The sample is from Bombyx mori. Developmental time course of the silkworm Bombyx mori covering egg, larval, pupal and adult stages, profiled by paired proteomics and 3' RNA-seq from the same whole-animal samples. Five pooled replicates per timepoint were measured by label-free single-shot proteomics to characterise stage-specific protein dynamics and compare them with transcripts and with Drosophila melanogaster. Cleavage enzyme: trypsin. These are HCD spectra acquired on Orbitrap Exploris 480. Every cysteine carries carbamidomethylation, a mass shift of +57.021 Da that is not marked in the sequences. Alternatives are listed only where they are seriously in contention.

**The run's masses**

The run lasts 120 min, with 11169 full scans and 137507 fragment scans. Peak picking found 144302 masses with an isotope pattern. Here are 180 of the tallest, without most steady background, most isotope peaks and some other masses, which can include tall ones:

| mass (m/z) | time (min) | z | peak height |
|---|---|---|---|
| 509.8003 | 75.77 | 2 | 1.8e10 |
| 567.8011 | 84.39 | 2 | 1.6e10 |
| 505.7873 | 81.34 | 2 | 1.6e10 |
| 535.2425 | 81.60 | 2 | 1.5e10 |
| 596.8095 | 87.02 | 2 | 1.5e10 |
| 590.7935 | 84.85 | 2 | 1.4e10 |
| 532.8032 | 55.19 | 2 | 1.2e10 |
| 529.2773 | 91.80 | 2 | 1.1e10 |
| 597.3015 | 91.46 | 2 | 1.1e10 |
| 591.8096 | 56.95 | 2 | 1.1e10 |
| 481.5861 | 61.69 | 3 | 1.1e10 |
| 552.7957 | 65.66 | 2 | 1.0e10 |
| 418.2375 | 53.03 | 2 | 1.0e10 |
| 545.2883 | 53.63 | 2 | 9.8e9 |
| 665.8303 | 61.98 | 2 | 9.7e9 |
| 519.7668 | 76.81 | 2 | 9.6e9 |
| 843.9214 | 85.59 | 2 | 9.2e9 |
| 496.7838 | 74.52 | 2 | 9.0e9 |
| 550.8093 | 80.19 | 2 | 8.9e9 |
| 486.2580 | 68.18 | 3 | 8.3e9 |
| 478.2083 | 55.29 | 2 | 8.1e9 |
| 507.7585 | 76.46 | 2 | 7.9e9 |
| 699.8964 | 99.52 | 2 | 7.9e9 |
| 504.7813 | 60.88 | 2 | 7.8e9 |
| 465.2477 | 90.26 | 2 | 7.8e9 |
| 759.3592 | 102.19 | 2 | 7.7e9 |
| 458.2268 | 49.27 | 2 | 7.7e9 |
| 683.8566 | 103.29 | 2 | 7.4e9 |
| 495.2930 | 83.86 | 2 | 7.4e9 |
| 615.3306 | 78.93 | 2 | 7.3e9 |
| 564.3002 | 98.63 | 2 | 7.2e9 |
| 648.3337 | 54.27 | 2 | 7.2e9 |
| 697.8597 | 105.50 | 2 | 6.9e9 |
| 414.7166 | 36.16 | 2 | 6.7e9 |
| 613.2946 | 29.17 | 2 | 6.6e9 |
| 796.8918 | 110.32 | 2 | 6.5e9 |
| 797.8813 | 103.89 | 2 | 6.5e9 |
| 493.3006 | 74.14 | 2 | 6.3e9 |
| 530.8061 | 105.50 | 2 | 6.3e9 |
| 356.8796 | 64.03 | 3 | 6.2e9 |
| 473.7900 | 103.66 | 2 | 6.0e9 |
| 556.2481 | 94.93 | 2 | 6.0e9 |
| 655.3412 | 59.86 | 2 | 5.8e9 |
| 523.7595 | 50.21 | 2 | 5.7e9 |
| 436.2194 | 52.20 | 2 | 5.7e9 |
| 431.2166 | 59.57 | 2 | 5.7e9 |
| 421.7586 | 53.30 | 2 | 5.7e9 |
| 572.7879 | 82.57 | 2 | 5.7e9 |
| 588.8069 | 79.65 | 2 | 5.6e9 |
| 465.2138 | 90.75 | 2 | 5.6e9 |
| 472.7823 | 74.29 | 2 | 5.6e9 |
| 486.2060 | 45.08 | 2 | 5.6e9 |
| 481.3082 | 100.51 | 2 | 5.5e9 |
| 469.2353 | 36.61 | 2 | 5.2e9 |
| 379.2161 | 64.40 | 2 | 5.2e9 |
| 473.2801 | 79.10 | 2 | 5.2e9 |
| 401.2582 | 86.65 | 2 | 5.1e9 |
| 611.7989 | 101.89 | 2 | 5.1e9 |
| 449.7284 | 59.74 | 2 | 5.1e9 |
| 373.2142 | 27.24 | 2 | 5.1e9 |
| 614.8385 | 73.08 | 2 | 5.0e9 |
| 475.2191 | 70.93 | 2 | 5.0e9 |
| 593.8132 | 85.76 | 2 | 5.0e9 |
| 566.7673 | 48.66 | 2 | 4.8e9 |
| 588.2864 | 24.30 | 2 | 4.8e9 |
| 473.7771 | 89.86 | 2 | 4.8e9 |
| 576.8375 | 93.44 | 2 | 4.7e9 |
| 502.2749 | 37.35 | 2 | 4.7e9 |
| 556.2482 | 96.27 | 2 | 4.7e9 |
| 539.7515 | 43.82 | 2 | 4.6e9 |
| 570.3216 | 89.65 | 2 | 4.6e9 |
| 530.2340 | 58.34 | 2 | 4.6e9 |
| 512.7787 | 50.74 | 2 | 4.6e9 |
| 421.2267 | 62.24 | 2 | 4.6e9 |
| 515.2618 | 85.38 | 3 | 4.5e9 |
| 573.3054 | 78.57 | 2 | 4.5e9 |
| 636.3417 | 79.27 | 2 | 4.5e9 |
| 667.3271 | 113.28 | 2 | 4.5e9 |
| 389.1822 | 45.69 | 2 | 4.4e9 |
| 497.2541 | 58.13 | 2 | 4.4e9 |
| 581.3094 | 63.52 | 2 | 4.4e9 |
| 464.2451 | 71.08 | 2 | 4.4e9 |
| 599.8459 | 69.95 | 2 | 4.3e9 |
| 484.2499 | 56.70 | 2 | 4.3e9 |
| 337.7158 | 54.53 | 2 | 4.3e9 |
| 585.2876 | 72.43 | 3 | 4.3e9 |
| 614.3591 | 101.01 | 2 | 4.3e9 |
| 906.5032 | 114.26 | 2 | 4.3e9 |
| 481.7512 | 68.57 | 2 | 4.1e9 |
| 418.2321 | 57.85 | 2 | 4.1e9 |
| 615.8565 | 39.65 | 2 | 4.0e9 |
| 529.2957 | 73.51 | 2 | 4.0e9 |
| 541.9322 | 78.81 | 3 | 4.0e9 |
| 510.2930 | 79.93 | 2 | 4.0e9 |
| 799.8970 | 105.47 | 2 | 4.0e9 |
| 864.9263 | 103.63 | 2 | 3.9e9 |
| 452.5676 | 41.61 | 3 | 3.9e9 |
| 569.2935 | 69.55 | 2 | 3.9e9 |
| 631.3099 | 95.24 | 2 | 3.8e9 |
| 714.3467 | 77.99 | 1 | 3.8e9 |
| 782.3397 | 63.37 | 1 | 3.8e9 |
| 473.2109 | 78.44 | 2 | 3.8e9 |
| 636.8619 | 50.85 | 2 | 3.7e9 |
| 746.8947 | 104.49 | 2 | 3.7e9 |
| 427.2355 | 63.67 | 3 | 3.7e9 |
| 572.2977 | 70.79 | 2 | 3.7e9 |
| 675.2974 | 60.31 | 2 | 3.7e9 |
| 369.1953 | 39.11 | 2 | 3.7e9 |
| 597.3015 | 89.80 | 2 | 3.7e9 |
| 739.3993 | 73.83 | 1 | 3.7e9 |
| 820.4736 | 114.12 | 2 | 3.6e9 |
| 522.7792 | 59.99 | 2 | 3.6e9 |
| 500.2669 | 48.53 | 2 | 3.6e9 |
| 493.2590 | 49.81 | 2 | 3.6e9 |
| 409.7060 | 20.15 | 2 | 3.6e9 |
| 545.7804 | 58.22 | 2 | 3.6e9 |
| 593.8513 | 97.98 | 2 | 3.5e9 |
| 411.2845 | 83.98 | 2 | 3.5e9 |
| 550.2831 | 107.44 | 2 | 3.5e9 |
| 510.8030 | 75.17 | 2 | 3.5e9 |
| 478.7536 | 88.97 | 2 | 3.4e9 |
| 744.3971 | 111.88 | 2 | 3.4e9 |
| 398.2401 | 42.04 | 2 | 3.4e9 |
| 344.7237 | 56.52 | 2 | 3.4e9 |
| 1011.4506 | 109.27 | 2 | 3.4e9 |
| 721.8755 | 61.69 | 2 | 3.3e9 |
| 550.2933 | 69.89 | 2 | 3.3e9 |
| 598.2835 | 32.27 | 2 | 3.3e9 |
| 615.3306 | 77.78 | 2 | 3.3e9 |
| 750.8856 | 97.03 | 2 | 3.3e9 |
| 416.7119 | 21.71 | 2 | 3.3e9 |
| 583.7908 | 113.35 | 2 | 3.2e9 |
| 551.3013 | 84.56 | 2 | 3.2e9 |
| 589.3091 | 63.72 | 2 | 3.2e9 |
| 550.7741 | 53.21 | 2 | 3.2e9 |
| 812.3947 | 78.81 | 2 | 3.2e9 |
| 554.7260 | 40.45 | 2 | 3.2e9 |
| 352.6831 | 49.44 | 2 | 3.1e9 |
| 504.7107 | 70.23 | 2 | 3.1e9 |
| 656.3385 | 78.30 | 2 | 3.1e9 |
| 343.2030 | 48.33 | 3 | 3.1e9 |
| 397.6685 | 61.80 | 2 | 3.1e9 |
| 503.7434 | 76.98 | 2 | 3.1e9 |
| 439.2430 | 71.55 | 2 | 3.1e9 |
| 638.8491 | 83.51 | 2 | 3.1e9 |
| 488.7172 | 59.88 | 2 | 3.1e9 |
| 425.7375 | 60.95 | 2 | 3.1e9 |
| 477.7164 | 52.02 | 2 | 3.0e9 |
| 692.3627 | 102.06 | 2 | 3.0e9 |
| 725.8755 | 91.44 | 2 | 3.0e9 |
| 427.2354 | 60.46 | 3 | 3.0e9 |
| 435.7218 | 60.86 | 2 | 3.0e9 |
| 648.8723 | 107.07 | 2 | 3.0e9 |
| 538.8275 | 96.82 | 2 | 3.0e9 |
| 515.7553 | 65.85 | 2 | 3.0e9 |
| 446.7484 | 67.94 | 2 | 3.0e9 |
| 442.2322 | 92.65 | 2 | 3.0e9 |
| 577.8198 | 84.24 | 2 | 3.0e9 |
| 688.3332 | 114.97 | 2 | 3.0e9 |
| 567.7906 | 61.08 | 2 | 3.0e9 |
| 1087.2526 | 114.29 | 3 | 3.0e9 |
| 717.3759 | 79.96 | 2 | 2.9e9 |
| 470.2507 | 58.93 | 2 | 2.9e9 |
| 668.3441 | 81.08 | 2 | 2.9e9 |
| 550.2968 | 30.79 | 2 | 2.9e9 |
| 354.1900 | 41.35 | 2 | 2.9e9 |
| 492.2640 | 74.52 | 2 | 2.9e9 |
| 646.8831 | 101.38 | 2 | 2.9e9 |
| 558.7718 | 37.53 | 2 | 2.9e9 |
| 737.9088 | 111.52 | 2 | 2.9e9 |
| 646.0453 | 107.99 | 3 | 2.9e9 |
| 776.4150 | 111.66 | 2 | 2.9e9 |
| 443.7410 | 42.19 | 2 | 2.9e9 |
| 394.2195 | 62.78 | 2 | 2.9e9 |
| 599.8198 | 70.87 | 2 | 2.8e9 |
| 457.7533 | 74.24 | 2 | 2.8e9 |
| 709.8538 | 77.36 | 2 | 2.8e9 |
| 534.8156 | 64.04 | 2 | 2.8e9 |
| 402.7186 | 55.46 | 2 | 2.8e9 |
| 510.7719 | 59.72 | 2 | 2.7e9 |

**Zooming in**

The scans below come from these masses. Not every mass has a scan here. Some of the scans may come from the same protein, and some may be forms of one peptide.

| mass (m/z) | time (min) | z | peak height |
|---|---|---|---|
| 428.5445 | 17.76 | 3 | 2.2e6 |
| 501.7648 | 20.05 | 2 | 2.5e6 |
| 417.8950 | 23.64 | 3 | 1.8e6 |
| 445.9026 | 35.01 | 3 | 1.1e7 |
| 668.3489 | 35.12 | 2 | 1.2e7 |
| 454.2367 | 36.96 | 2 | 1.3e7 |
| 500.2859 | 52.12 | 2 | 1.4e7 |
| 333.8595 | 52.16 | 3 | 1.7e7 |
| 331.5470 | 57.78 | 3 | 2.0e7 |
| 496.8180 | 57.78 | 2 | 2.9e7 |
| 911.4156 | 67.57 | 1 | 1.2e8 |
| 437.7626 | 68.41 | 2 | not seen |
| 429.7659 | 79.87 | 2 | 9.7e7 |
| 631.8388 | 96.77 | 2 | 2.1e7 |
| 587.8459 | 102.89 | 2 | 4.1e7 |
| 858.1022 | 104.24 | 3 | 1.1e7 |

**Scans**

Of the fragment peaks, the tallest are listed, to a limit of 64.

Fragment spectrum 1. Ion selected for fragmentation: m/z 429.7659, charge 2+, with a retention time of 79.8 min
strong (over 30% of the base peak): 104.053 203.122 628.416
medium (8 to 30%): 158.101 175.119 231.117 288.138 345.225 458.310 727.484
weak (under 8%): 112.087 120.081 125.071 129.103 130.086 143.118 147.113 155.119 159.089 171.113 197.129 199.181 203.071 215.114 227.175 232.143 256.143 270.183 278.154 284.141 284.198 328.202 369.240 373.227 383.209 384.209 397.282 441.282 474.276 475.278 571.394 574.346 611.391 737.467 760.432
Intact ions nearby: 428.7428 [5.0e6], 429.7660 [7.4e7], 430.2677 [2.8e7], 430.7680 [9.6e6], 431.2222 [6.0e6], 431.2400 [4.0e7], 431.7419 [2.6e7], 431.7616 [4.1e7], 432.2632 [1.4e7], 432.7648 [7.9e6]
Assignment: MVGLIIGR - 0.99
Annotation:
y(1)+ 175.119
y(2)+ 232.143
y(3)+ 345.225
y(4)+ 458.310
y(5)+ 571.394
y(6)+ 628.416
y(7)+ 727.484
b(2)+ 231.117
b(3)+ 288.138
y(2)-NH3+ 215.114
y(3)-NH3+ 328.202
y(4)-NH3+ 441.282
y(6)-NH3+ 611.391
b(4)-H2O+ 383.209
a(2)+ 203.122
internal GL-CO 143.118
internal GL 171.113
internal LI-CO 199.181
internal LI 227.175
internal VGL 270.183
internal GLI 284.198
internal GLII 397.282
immonium M 104.053
immonium R-NH3 112.087

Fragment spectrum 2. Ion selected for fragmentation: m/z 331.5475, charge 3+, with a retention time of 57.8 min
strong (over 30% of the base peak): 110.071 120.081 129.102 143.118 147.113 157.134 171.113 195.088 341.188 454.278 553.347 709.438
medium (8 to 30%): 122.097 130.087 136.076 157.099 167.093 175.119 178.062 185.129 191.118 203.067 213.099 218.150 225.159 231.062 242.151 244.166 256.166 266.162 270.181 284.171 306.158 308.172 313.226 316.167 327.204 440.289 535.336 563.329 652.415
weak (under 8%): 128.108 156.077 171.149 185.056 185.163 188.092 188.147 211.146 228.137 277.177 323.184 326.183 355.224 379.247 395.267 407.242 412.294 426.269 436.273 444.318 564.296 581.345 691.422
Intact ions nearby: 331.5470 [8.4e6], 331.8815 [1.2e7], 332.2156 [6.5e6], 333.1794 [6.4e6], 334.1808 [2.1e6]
Assignment: VAIGVVIGHK - 0.99
Annotation:
y(1)+ 147.113
y(2)+ 284.171
y(4)+ 454.278
y(5)+ 553.347
y(5)++ 277.177
y(6)+ 652.415
y(7)+ 709.438
y(7)++ 355.224
b(2)+ 171.113
b(5)+ 440.289
y(1)-H2O+ 129.102
y(1)-NH3+ 130.087
y(2)-H2O+ 266.162
y(3)-H2O+ 323.184
a(2)+ 143.118
a(5)+ 412.294
internal GV 157.099
internal AI-CO 157.134
internal GH-CO 167.093
internal AI 185.129
internal GH 195.088
internal AIG 242.151
internal GVV 256.166
internal IGV 270.181
internal IGH 308.172
internal VIGH 407.242
immonium H 110.071

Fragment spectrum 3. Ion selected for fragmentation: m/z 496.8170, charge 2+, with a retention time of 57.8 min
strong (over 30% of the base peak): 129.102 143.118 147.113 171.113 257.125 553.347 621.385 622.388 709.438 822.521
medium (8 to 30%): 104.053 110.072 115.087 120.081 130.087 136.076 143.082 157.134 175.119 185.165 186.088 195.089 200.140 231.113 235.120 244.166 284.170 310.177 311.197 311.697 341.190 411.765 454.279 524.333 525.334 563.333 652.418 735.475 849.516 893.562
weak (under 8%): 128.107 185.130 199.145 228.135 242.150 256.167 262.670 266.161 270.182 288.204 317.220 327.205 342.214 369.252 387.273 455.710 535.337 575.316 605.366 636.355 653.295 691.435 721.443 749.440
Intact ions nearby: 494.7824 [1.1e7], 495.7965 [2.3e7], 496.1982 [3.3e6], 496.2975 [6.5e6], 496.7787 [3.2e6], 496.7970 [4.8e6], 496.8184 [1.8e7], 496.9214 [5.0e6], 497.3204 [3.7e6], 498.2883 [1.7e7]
Same neutral mass as scan 2, in a different charge state and at about the same time. Recurring here: scan 2's b(2)+, y(1)+, y(2)+, y(4)+, y(5)+, y(6)+ and y(7)+.
Assignment: VAIGVVIGHK - 0.99
Annotation:
y(1)+ 147.113
y(2)+ 284.170
y(3)+ 341.190
y(4)+ 454.279
y(5)+ 553.347
y(6)+ 652.418
y(7)+ 709.438
y(8)+ 822.521
y(8)++ 411.765
y(9)+ 893.562
b(2)+ 171.113
y(1)-H2O+ 129.102
y(1)-NH3+ 130.087
y(2)-H2O+ 266.161
a(2)+ 143.118
internal AI-CO 157.134
internal AI 185.130
internal GH 195.089
internal VV 199.145
internal AIG 242.150
internal GVV 256.167
internal IGV 270.182
internal IGVV 369.252
immonium H 110.072

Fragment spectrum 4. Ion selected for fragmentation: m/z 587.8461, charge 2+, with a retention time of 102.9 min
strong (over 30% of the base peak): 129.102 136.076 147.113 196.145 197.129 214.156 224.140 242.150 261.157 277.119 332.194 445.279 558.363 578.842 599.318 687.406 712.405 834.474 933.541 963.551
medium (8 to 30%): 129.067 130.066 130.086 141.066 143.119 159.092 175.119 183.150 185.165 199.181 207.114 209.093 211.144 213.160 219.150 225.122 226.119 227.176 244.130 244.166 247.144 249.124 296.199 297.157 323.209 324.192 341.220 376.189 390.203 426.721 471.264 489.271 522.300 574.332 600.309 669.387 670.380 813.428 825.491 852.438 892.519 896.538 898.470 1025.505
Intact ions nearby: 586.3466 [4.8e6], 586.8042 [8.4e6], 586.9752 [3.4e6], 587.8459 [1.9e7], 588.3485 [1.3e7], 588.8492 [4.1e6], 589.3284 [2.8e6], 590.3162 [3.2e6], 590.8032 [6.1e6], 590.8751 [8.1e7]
Assignment: QLVFELLANK - 0.99
Annotation:
y(1)+ 147.113
y(2)+ 261.157
y(3)+ 332.194
y(4)+ 445.279
y(5)+ 558.363
y(6)+ 687.406
y(7)+ 834.474
y(8)+ 933.541
b(2)+ 242.150
b(3)+ 341.220
y(1)-H2O+ 129.102
y(1)-NH3+ 130.086
y(2)-NH3+ 244.130
y(6)-NH3+ 670.380
b(2)-H2O+ 224.140
b(2)-NH3+ 225.122
b(3)-H2O+ 323.209
b(3)-NH3+ 324.192
b(4)-NH3+ 471.264
b(5)-H2O+ 599.318
b(5)-NH3+ 600.309
b(6)-H2O+ 712.405
b(7)-H2O+ 825.491
a(2)+ 214.156
parent-H2O++ 578.842
internal LV-CO 185.165
internal LL-CO 199.181
internal LV 213.160
internal VF-CO 219.150
internal LL 227.176
internal VF 247.144
internal FE-CO 249.124
internal FE 277.119
internal VFE 376.189
internal FEL 390.203
internal LVFE 489.271

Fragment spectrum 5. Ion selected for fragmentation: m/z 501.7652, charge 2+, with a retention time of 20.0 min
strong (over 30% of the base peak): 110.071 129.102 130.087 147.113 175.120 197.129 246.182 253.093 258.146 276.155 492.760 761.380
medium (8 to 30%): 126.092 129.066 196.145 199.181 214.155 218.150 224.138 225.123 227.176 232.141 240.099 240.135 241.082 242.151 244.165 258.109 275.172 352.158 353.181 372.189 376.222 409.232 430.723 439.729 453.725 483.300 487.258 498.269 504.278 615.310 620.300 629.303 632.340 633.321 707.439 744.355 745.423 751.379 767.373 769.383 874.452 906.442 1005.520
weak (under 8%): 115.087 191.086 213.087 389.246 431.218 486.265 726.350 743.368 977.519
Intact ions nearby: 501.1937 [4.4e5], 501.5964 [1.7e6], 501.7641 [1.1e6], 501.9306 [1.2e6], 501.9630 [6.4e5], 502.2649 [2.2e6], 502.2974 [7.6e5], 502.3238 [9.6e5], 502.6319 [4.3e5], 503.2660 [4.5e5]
Assignment: QLQEQTGAK - 0.99
Annotation:
y(1)+ 147.113
y(2)+ 218.150
y(3)+ 275.172
y(4)+ 376.222
y(5)+ 504.278
y(6)+ 633.321
y(7)+ 761.380
b(2)+ 242.151
y(1)-H2O+ 129.102
y(1)-NH3+ 130.087
y(3)-NH3+ 258.146
y(5)-H2O+ 486.265
y(6)-H2O+ 615.310
y(7)-H2O+ 743.368
y(7)-NH3+ 744.355
y(7)-H2O++ 372.189
b(2)-H2O+ 224.138
b(2)-NH3+ 225.123
b(3)-NH3+ 353.181
b(7)-H2O+ 767.373
a(2)+ 214.155
parent-H2O++ 492.760

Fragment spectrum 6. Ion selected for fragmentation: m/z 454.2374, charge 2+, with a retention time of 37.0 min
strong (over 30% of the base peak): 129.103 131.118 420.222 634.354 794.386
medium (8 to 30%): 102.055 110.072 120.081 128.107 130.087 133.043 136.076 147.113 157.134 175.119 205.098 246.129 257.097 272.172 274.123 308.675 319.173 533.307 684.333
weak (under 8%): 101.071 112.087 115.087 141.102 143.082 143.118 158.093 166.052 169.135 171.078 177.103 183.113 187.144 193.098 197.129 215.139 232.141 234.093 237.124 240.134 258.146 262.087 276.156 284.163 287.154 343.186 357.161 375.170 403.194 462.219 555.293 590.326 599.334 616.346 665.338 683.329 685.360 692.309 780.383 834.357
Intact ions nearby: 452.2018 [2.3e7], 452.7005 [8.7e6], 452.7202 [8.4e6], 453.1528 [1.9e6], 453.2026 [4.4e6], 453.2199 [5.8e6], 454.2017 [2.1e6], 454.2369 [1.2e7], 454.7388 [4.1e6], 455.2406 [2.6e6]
Assignment: LCTLTGSR - 0.99
Annotation:
y(1)+ 175.119
y(3)+ 319.173
y(4)+ 420.222
y(5)+ 533.307
y(6)+ 634.354
y(7)+ 794.386
b(2)+ 274.123
b(3)+ 375.170
y(1)-NH3+ 158.093
y(4)-NH3+ 403.194
y(6)-H2O+ 616.346
y(6)-H2O++ 308.675
b(3)-H2O+ 357.161
a(2)+ 246.129
immonium R-NH3 112.087
immonium C(cam) 133.043

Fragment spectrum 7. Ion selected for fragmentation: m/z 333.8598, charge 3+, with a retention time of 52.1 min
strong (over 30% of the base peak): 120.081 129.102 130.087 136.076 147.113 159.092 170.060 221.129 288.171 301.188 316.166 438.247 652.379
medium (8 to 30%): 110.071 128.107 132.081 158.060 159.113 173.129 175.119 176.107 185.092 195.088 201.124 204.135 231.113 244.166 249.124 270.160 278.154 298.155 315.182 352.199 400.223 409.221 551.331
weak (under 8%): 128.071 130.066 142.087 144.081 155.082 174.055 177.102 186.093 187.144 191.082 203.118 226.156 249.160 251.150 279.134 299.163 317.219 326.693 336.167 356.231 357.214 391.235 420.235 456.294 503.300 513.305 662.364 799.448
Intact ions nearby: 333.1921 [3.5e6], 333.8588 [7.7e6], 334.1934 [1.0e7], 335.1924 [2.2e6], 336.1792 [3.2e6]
Assignment: VTFTIHGPK - 0.99
Annotation:
y(1)+ 147.113
y(2)+ 244.166
y(3)+ 301.188
y(4)+ 438.247
y(5)+ 551.331
y(6)+ 652.379
y(6)++ 326.693
y(7)+ 799.448
y(7)++ 400.223
b(2)+ 201.124
y(1)-H2O+ 129.102
y(1)-NH3+ 130.087
y(2)-H2O+ 226.156
y(4)-H2O+ 420.235
a(2)+ 173.129
internal TIH 352.199
internal TIHG 409.221
immonium H 110.071
immonium F 120.081

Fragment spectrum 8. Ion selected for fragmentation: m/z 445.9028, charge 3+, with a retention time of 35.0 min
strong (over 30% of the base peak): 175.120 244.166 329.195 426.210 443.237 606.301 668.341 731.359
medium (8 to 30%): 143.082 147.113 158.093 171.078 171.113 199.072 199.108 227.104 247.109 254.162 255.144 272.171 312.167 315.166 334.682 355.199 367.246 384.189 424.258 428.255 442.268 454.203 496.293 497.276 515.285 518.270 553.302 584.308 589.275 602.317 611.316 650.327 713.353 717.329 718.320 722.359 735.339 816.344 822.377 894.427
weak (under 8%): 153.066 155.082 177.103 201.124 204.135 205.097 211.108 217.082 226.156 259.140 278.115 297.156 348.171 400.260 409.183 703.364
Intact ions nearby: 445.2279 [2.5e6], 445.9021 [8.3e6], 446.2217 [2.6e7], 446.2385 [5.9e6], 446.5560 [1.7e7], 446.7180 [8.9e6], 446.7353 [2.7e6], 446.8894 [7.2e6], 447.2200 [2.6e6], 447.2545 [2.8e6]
Assignment: RPLEDGPEPTPK - 0.99
Annotation:
y(1)+ 147.113
y(2)+ 244.166
y(4)+ 442.268
y(6)++ 334.682
b(2)+ 254.162
b(3)+ 367.246
b(4)+ 496.293
b(5)+ 611.316
b(6)+ 668.341
b(8)+ 894.427
y(2)-H2O+ 226.156
y(4)-H2O+ 424.258
y(5)-H2O+ 553.302
b(3)-H2O++ 175.120
b(5)-H2O++ 297.156
b(6)-H2O+ 650.327
Likely co-fragmented peptide: KGELSSEYNGPR (3+), giving y(2)+ 272.171, b(3)+ 315.166, y(3)+ 329.195, b(4)+ 428.255, y(4)+ 443.237, b(5)+ 515.285, b(6)+ 602.317, y(5)+ 606.301, b(7)+ 731.359, y(6)+ 735.339, y(7)+ 822.377

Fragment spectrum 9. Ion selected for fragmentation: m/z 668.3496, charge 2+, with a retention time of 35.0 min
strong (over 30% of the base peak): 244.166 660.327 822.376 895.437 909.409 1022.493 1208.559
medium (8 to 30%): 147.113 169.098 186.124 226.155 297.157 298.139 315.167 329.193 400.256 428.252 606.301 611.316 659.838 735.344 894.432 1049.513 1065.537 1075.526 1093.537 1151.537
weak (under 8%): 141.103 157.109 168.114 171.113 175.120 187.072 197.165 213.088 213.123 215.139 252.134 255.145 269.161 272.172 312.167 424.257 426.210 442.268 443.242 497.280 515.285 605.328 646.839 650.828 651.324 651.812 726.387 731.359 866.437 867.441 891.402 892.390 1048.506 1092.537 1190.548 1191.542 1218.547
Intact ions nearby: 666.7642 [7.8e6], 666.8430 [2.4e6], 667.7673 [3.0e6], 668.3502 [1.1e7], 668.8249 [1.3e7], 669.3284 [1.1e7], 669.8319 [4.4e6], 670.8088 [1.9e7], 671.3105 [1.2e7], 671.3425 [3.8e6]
Same neutral mass as scan 8, at another charge and at about the same time. Recurring here: that scan's b(5)+, b(8)+, y(1)+, y(2)+ and y(4)+.
Assignment: RPLEDGPEPTPK - 0.90
Annotation:
y(1)+ 147.113
y(2)+ 244.166
y(4)+ 442.268
b(5)+ 611.316
b(8)+ 894.432
b(10)+ 1092.537
y(2)-H2O+ 226.155
y(4)-H2O+ 424.257
a(8)+ 866.437
parent-NH3++ 659.838
Likely co-fragmented peptide: KGELSSEYNGPR (2+), giving y(1)+ 175.120, b(2)+ 186.124, y(2)+ 272.172, b(3)+ 315.167, y(3)+ 329.193, b(4)+ 428.252, b(5)+ 515.285, y(5)+ 606.301, b(7)+ 731.359, y(6)+ 735.344, y(7)+ 822.376, y(8)+ 909.409, y(9)+ 1022.493, y(10)+ 1151.537, y(11)+ 1208.559

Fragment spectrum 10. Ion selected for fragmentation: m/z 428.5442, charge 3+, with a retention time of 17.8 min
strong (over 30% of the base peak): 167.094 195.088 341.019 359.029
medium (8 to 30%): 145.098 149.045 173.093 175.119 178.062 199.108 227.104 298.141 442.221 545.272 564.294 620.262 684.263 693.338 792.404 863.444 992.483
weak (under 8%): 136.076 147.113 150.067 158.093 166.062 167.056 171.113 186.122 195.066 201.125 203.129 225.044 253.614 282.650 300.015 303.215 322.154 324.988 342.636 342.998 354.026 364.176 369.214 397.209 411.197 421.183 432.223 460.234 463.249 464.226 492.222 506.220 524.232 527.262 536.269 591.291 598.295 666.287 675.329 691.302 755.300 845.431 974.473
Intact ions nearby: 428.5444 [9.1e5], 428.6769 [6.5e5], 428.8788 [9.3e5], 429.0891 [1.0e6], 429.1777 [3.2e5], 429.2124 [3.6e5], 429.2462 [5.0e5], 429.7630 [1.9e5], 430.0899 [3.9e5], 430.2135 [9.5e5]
Assignment: GHPEAVETCKR - 0.99
Annotation:
y(1)+ 175.119
y(2)+ 303.215
y(3)+ 463.249
y(4)+ 564.294
y(4)++ 282.650
y(5)+ 693.338
y(6)+ 792.404
y(7)+ 863.444
y(7)++ 432.223
y(8)+ 992.483
y(9)++ 545.272
b(2)+ 195.088
b(4)+ 421.183
b(5)+ 492.222
b(6)+ 591.291
b(8)++ 411.197
y(1)-NH3+ 158.093
y(5)-H2O+ 675.329
y(7)-H2O+ 845.431
y(8)-H2O+ 974.473
y(9)-H2O++ 536.269
a(2)+ 167.094
a(5)+ 464.226
internal PEA 298.141
internal PEAV 397.209

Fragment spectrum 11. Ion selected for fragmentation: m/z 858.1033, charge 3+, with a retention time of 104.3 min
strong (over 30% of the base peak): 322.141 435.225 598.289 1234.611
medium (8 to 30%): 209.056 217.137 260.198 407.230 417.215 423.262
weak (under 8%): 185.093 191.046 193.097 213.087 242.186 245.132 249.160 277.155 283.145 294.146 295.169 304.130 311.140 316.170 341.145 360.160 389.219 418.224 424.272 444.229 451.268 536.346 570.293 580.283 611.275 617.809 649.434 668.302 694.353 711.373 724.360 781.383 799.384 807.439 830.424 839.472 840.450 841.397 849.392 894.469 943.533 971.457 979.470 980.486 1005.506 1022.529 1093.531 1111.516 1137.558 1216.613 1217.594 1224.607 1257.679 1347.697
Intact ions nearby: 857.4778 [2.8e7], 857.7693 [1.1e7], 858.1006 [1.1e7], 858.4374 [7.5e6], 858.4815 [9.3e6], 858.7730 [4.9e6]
Assignment: MIAGAGPGSGPTNLLPDQSINEYIR as its M+1 isotope - 0.99
Annotation:
y(3)+ 451.268
y(5)+ 694.353
y(6)+ 807.439
y(7)+ 894.469
y(8)+ 1022.529
y(9)+ 1137.558
y(10)+ 1234.611
y(10)++ 617.809
y(11)+ 1347.697
b(2)+ 245.132
b(3)+ 316.170
b(5)+ 444.229
b(10)+ 799.384
b(13)+ 1111.516
b(14)+ 1224.607
y(8)-NH3+ 1005.506
y(10)-NH3+ 1217.594
b(12)-H2O+ 979.470
a(2)+ 217.137

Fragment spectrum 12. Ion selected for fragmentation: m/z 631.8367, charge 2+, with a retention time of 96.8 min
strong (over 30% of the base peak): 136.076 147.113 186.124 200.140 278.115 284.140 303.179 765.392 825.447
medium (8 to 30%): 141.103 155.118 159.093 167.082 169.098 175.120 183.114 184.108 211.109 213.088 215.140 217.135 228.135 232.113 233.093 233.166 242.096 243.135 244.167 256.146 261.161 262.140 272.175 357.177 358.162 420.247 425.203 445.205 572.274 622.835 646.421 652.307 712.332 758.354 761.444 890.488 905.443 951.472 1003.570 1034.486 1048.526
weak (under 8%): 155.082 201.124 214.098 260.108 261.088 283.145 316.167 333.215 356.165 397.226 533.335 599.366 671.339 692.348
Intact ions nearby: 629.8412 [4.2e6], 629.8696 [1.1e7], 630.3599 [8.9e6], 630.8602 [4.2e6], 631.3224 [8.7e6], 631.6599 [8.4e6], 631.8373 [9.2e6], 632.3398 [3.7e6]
Assignment: QMIEDLISSVK - 0.99
Annotation:
y(1)+ 147.113
y(3)+ 333.215
y(4)+ 420.247
y(5)+ 533.335
y(6)+ 646.421
y(7)+ 761.444
y(8)+ 890.488
y(9)+ 1003.570
b(2)+ 260.108
b(2)-H2O+ 242.096
b(3)-NH3+ 356.165
b(6)-H2O+ 712.332
a(2)+ 232.113
parent-H2O++ 622.835
Likely co-fragmented peptide: NLEFSVFYDK (2+), giving b(2)+ 228.135, y(2)+ 262.140, b(3)+ 357.177, y(3)+ 425.203, y(4)+ 572.274, y(7)+ 905.443, y(8)+ 1034.486

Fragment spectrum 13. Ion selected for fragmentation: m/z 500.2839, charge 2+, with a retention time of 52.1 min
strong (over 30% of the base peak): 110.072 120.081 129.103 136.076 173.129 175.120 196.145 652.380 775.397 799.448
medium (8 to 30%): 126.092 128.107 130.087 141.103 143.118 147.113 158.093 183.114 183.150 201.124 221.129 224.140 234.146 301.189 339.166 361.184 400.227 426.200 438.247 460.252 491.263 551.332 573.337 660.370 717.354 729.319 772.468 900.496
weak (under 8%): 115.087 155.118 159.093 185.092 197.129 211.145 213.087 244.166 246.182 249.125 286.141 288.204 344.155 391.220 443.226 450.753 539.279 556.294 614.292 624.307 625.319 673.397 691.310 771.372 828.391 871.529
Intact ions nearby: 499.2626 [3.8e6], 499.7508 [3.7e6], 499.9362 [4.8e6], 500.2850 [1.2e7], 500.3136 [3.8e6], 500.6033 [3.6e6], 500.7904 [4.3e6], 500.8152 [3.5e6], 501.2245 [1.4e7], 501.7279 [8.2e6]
Same neutral mass as scan 7, in a different charge state and at about the same time. Recurring here: that scan's y(1)+, y(2)+, y(3)+, y(4)+, y(5)+, y(6)+, y(7)+ and y(7)++.
Assignment: VTFTIHGPK - 0.99
Annotation:
y(1)+ 147.113
y(2)+ 244.166
y(3)+ 301.189
y(4)+ 438.247
y(5)+ 551.332
y(6)+ 652.380
y(7)+ 799.448
y(7)++ 400.227
y(8)+ 900.496
y(8)++ 450.753
b(2)+ 201.124
y(1)-H2O+ 129.103
y(1)-NH3+ 130.087
y(7)-H2O++ 391.220
b(2)-H2O+ 183.114
a(2)+ 173.129
immonium H 110.072
immonium F 120.081

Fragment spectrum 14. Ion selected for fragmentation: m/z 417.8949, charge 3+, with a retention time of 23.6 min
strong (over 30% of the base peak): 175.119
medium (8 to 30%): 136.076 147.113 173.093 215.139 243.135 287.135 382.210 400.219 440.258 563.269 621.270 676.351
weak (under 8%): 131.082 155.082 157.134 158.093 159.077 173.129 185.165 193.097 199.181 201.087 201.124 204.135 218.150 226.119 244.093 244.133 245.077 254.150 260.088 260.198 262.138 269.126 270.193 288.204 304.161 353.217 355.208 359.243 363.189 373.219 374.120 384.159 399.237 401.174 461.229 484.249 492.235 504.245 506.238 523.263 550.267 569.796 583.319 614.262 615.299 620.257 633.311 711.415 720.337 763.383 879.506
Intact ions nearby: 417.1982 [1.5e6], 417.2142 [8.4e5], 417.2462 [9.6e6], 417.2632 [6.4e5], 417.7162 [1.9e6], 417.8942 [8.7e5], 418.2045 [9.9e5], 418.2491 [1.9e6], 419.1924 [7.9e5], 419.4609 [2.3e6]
Assignment: ISGDPAKVEHAK - 0.90
Annotation:
y(1)+ 147.113
y(2)+ 218.150
y(3)+ 355.208
y(4)+ 484.249
y(5)+ 583.319
y(6)+ 711.415
y(8)+ 879.506
y(8)++ 440.258
y(11)++ 569.796
b(2)+ 201.124
a(2)+ 173.129

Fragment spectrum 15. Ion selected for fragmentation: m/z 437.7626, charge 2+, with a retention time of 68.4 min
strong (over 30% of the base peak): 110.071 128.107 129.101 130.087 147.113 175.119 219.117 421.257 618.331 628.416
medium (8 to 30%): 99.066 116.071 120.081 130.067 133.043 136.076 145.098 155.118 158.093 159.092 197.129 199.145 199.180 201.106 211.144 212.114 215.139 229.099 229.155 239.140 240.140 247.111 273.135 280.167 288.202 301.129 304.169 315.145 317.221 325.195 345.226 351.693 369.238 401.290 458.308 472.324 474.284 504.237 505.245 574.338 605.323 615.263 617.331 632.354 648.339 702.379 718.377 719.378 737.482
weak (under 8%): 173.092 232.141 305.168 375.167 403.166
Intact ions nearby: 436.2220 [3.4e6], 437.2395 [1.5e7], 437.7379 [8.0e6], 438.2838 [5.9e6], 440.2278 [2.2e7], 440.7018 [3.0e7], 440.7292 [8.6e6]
Against scan 1, this peptide measures about 15.99 Da heavier. Shared peaks include that scan's y(1)+, y(2)+, y(3)+, y(4)+ and y(6)+. Moved by the same mass: that scan's b(2)+ to 247.111.
Assignment: M[Oxidation]VGLIIGR - 0.99
Annotation:
y(1)+ 175.119
y(2)+ 232.141
y(3)+ 345.226
y(4)+ 458.308
y(6)+ 628.416
b(2)+ 247.111
y(1)-NH3+ 158.093
b(2)-H2O+ 229.099
a(2)+ 219.117

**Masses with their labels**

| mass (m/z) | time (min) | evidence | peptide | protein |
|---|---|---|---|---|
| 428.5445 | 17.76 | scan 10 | GHPEAVETCKR | BmPSI |
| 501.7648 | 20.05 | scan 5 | QLQEQTGAK | BmPSI |
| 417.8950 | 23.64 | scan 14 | ISGDPAKVEHAK | BmPSI |
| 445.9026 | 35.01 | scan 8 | RPLEDGPEPTPK | BmPSI |
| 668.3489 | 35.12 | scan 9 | RPLEDGPEPTPK | BmPSI |
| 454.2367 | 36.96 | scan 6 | LCTLTGSR | BmPSI |
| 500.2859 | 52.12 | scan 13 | VTFTIHGPK | BmPSI |
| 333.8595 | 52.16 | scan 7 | VTFTIHGPK | BmPSI |
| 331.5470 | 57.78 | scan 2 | VAIGVVIGHK | BmPSI |
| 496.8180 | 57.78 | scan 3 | VAIGVVIGHK | BmPSI |
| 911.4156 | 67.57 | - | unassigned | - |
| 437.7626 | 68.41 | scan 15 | M[Oxidation]VGLIIGR | BmPSI |
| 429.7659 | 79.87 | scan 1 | MVGLIIGR | BmPSI |
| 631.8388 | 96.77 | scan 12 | QMIEDLISSVK | BmPSI |
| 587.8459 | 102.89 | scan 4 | QLVFELLANK | BmPSI |
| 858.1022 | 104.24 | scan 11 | MIAGAGPGSGPTNLLPDQSINEYIR as its M+1 isotope | BmPSI |

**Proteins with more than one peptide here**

- Scans 1, 2, 3, 4, 5, 6, 7, 8, 9, 10, 11, 12, 13, 14 and 15: 11 peptides of Bombyx homolog of P-element somatic inhibitor (BmPSI, A8R081). These scans cover residues 39-50, 83-107, 112-119, 148-155, 221-229, 251-272, 306-315, 359-369, 407-415 and 458-468 of its 703 residues.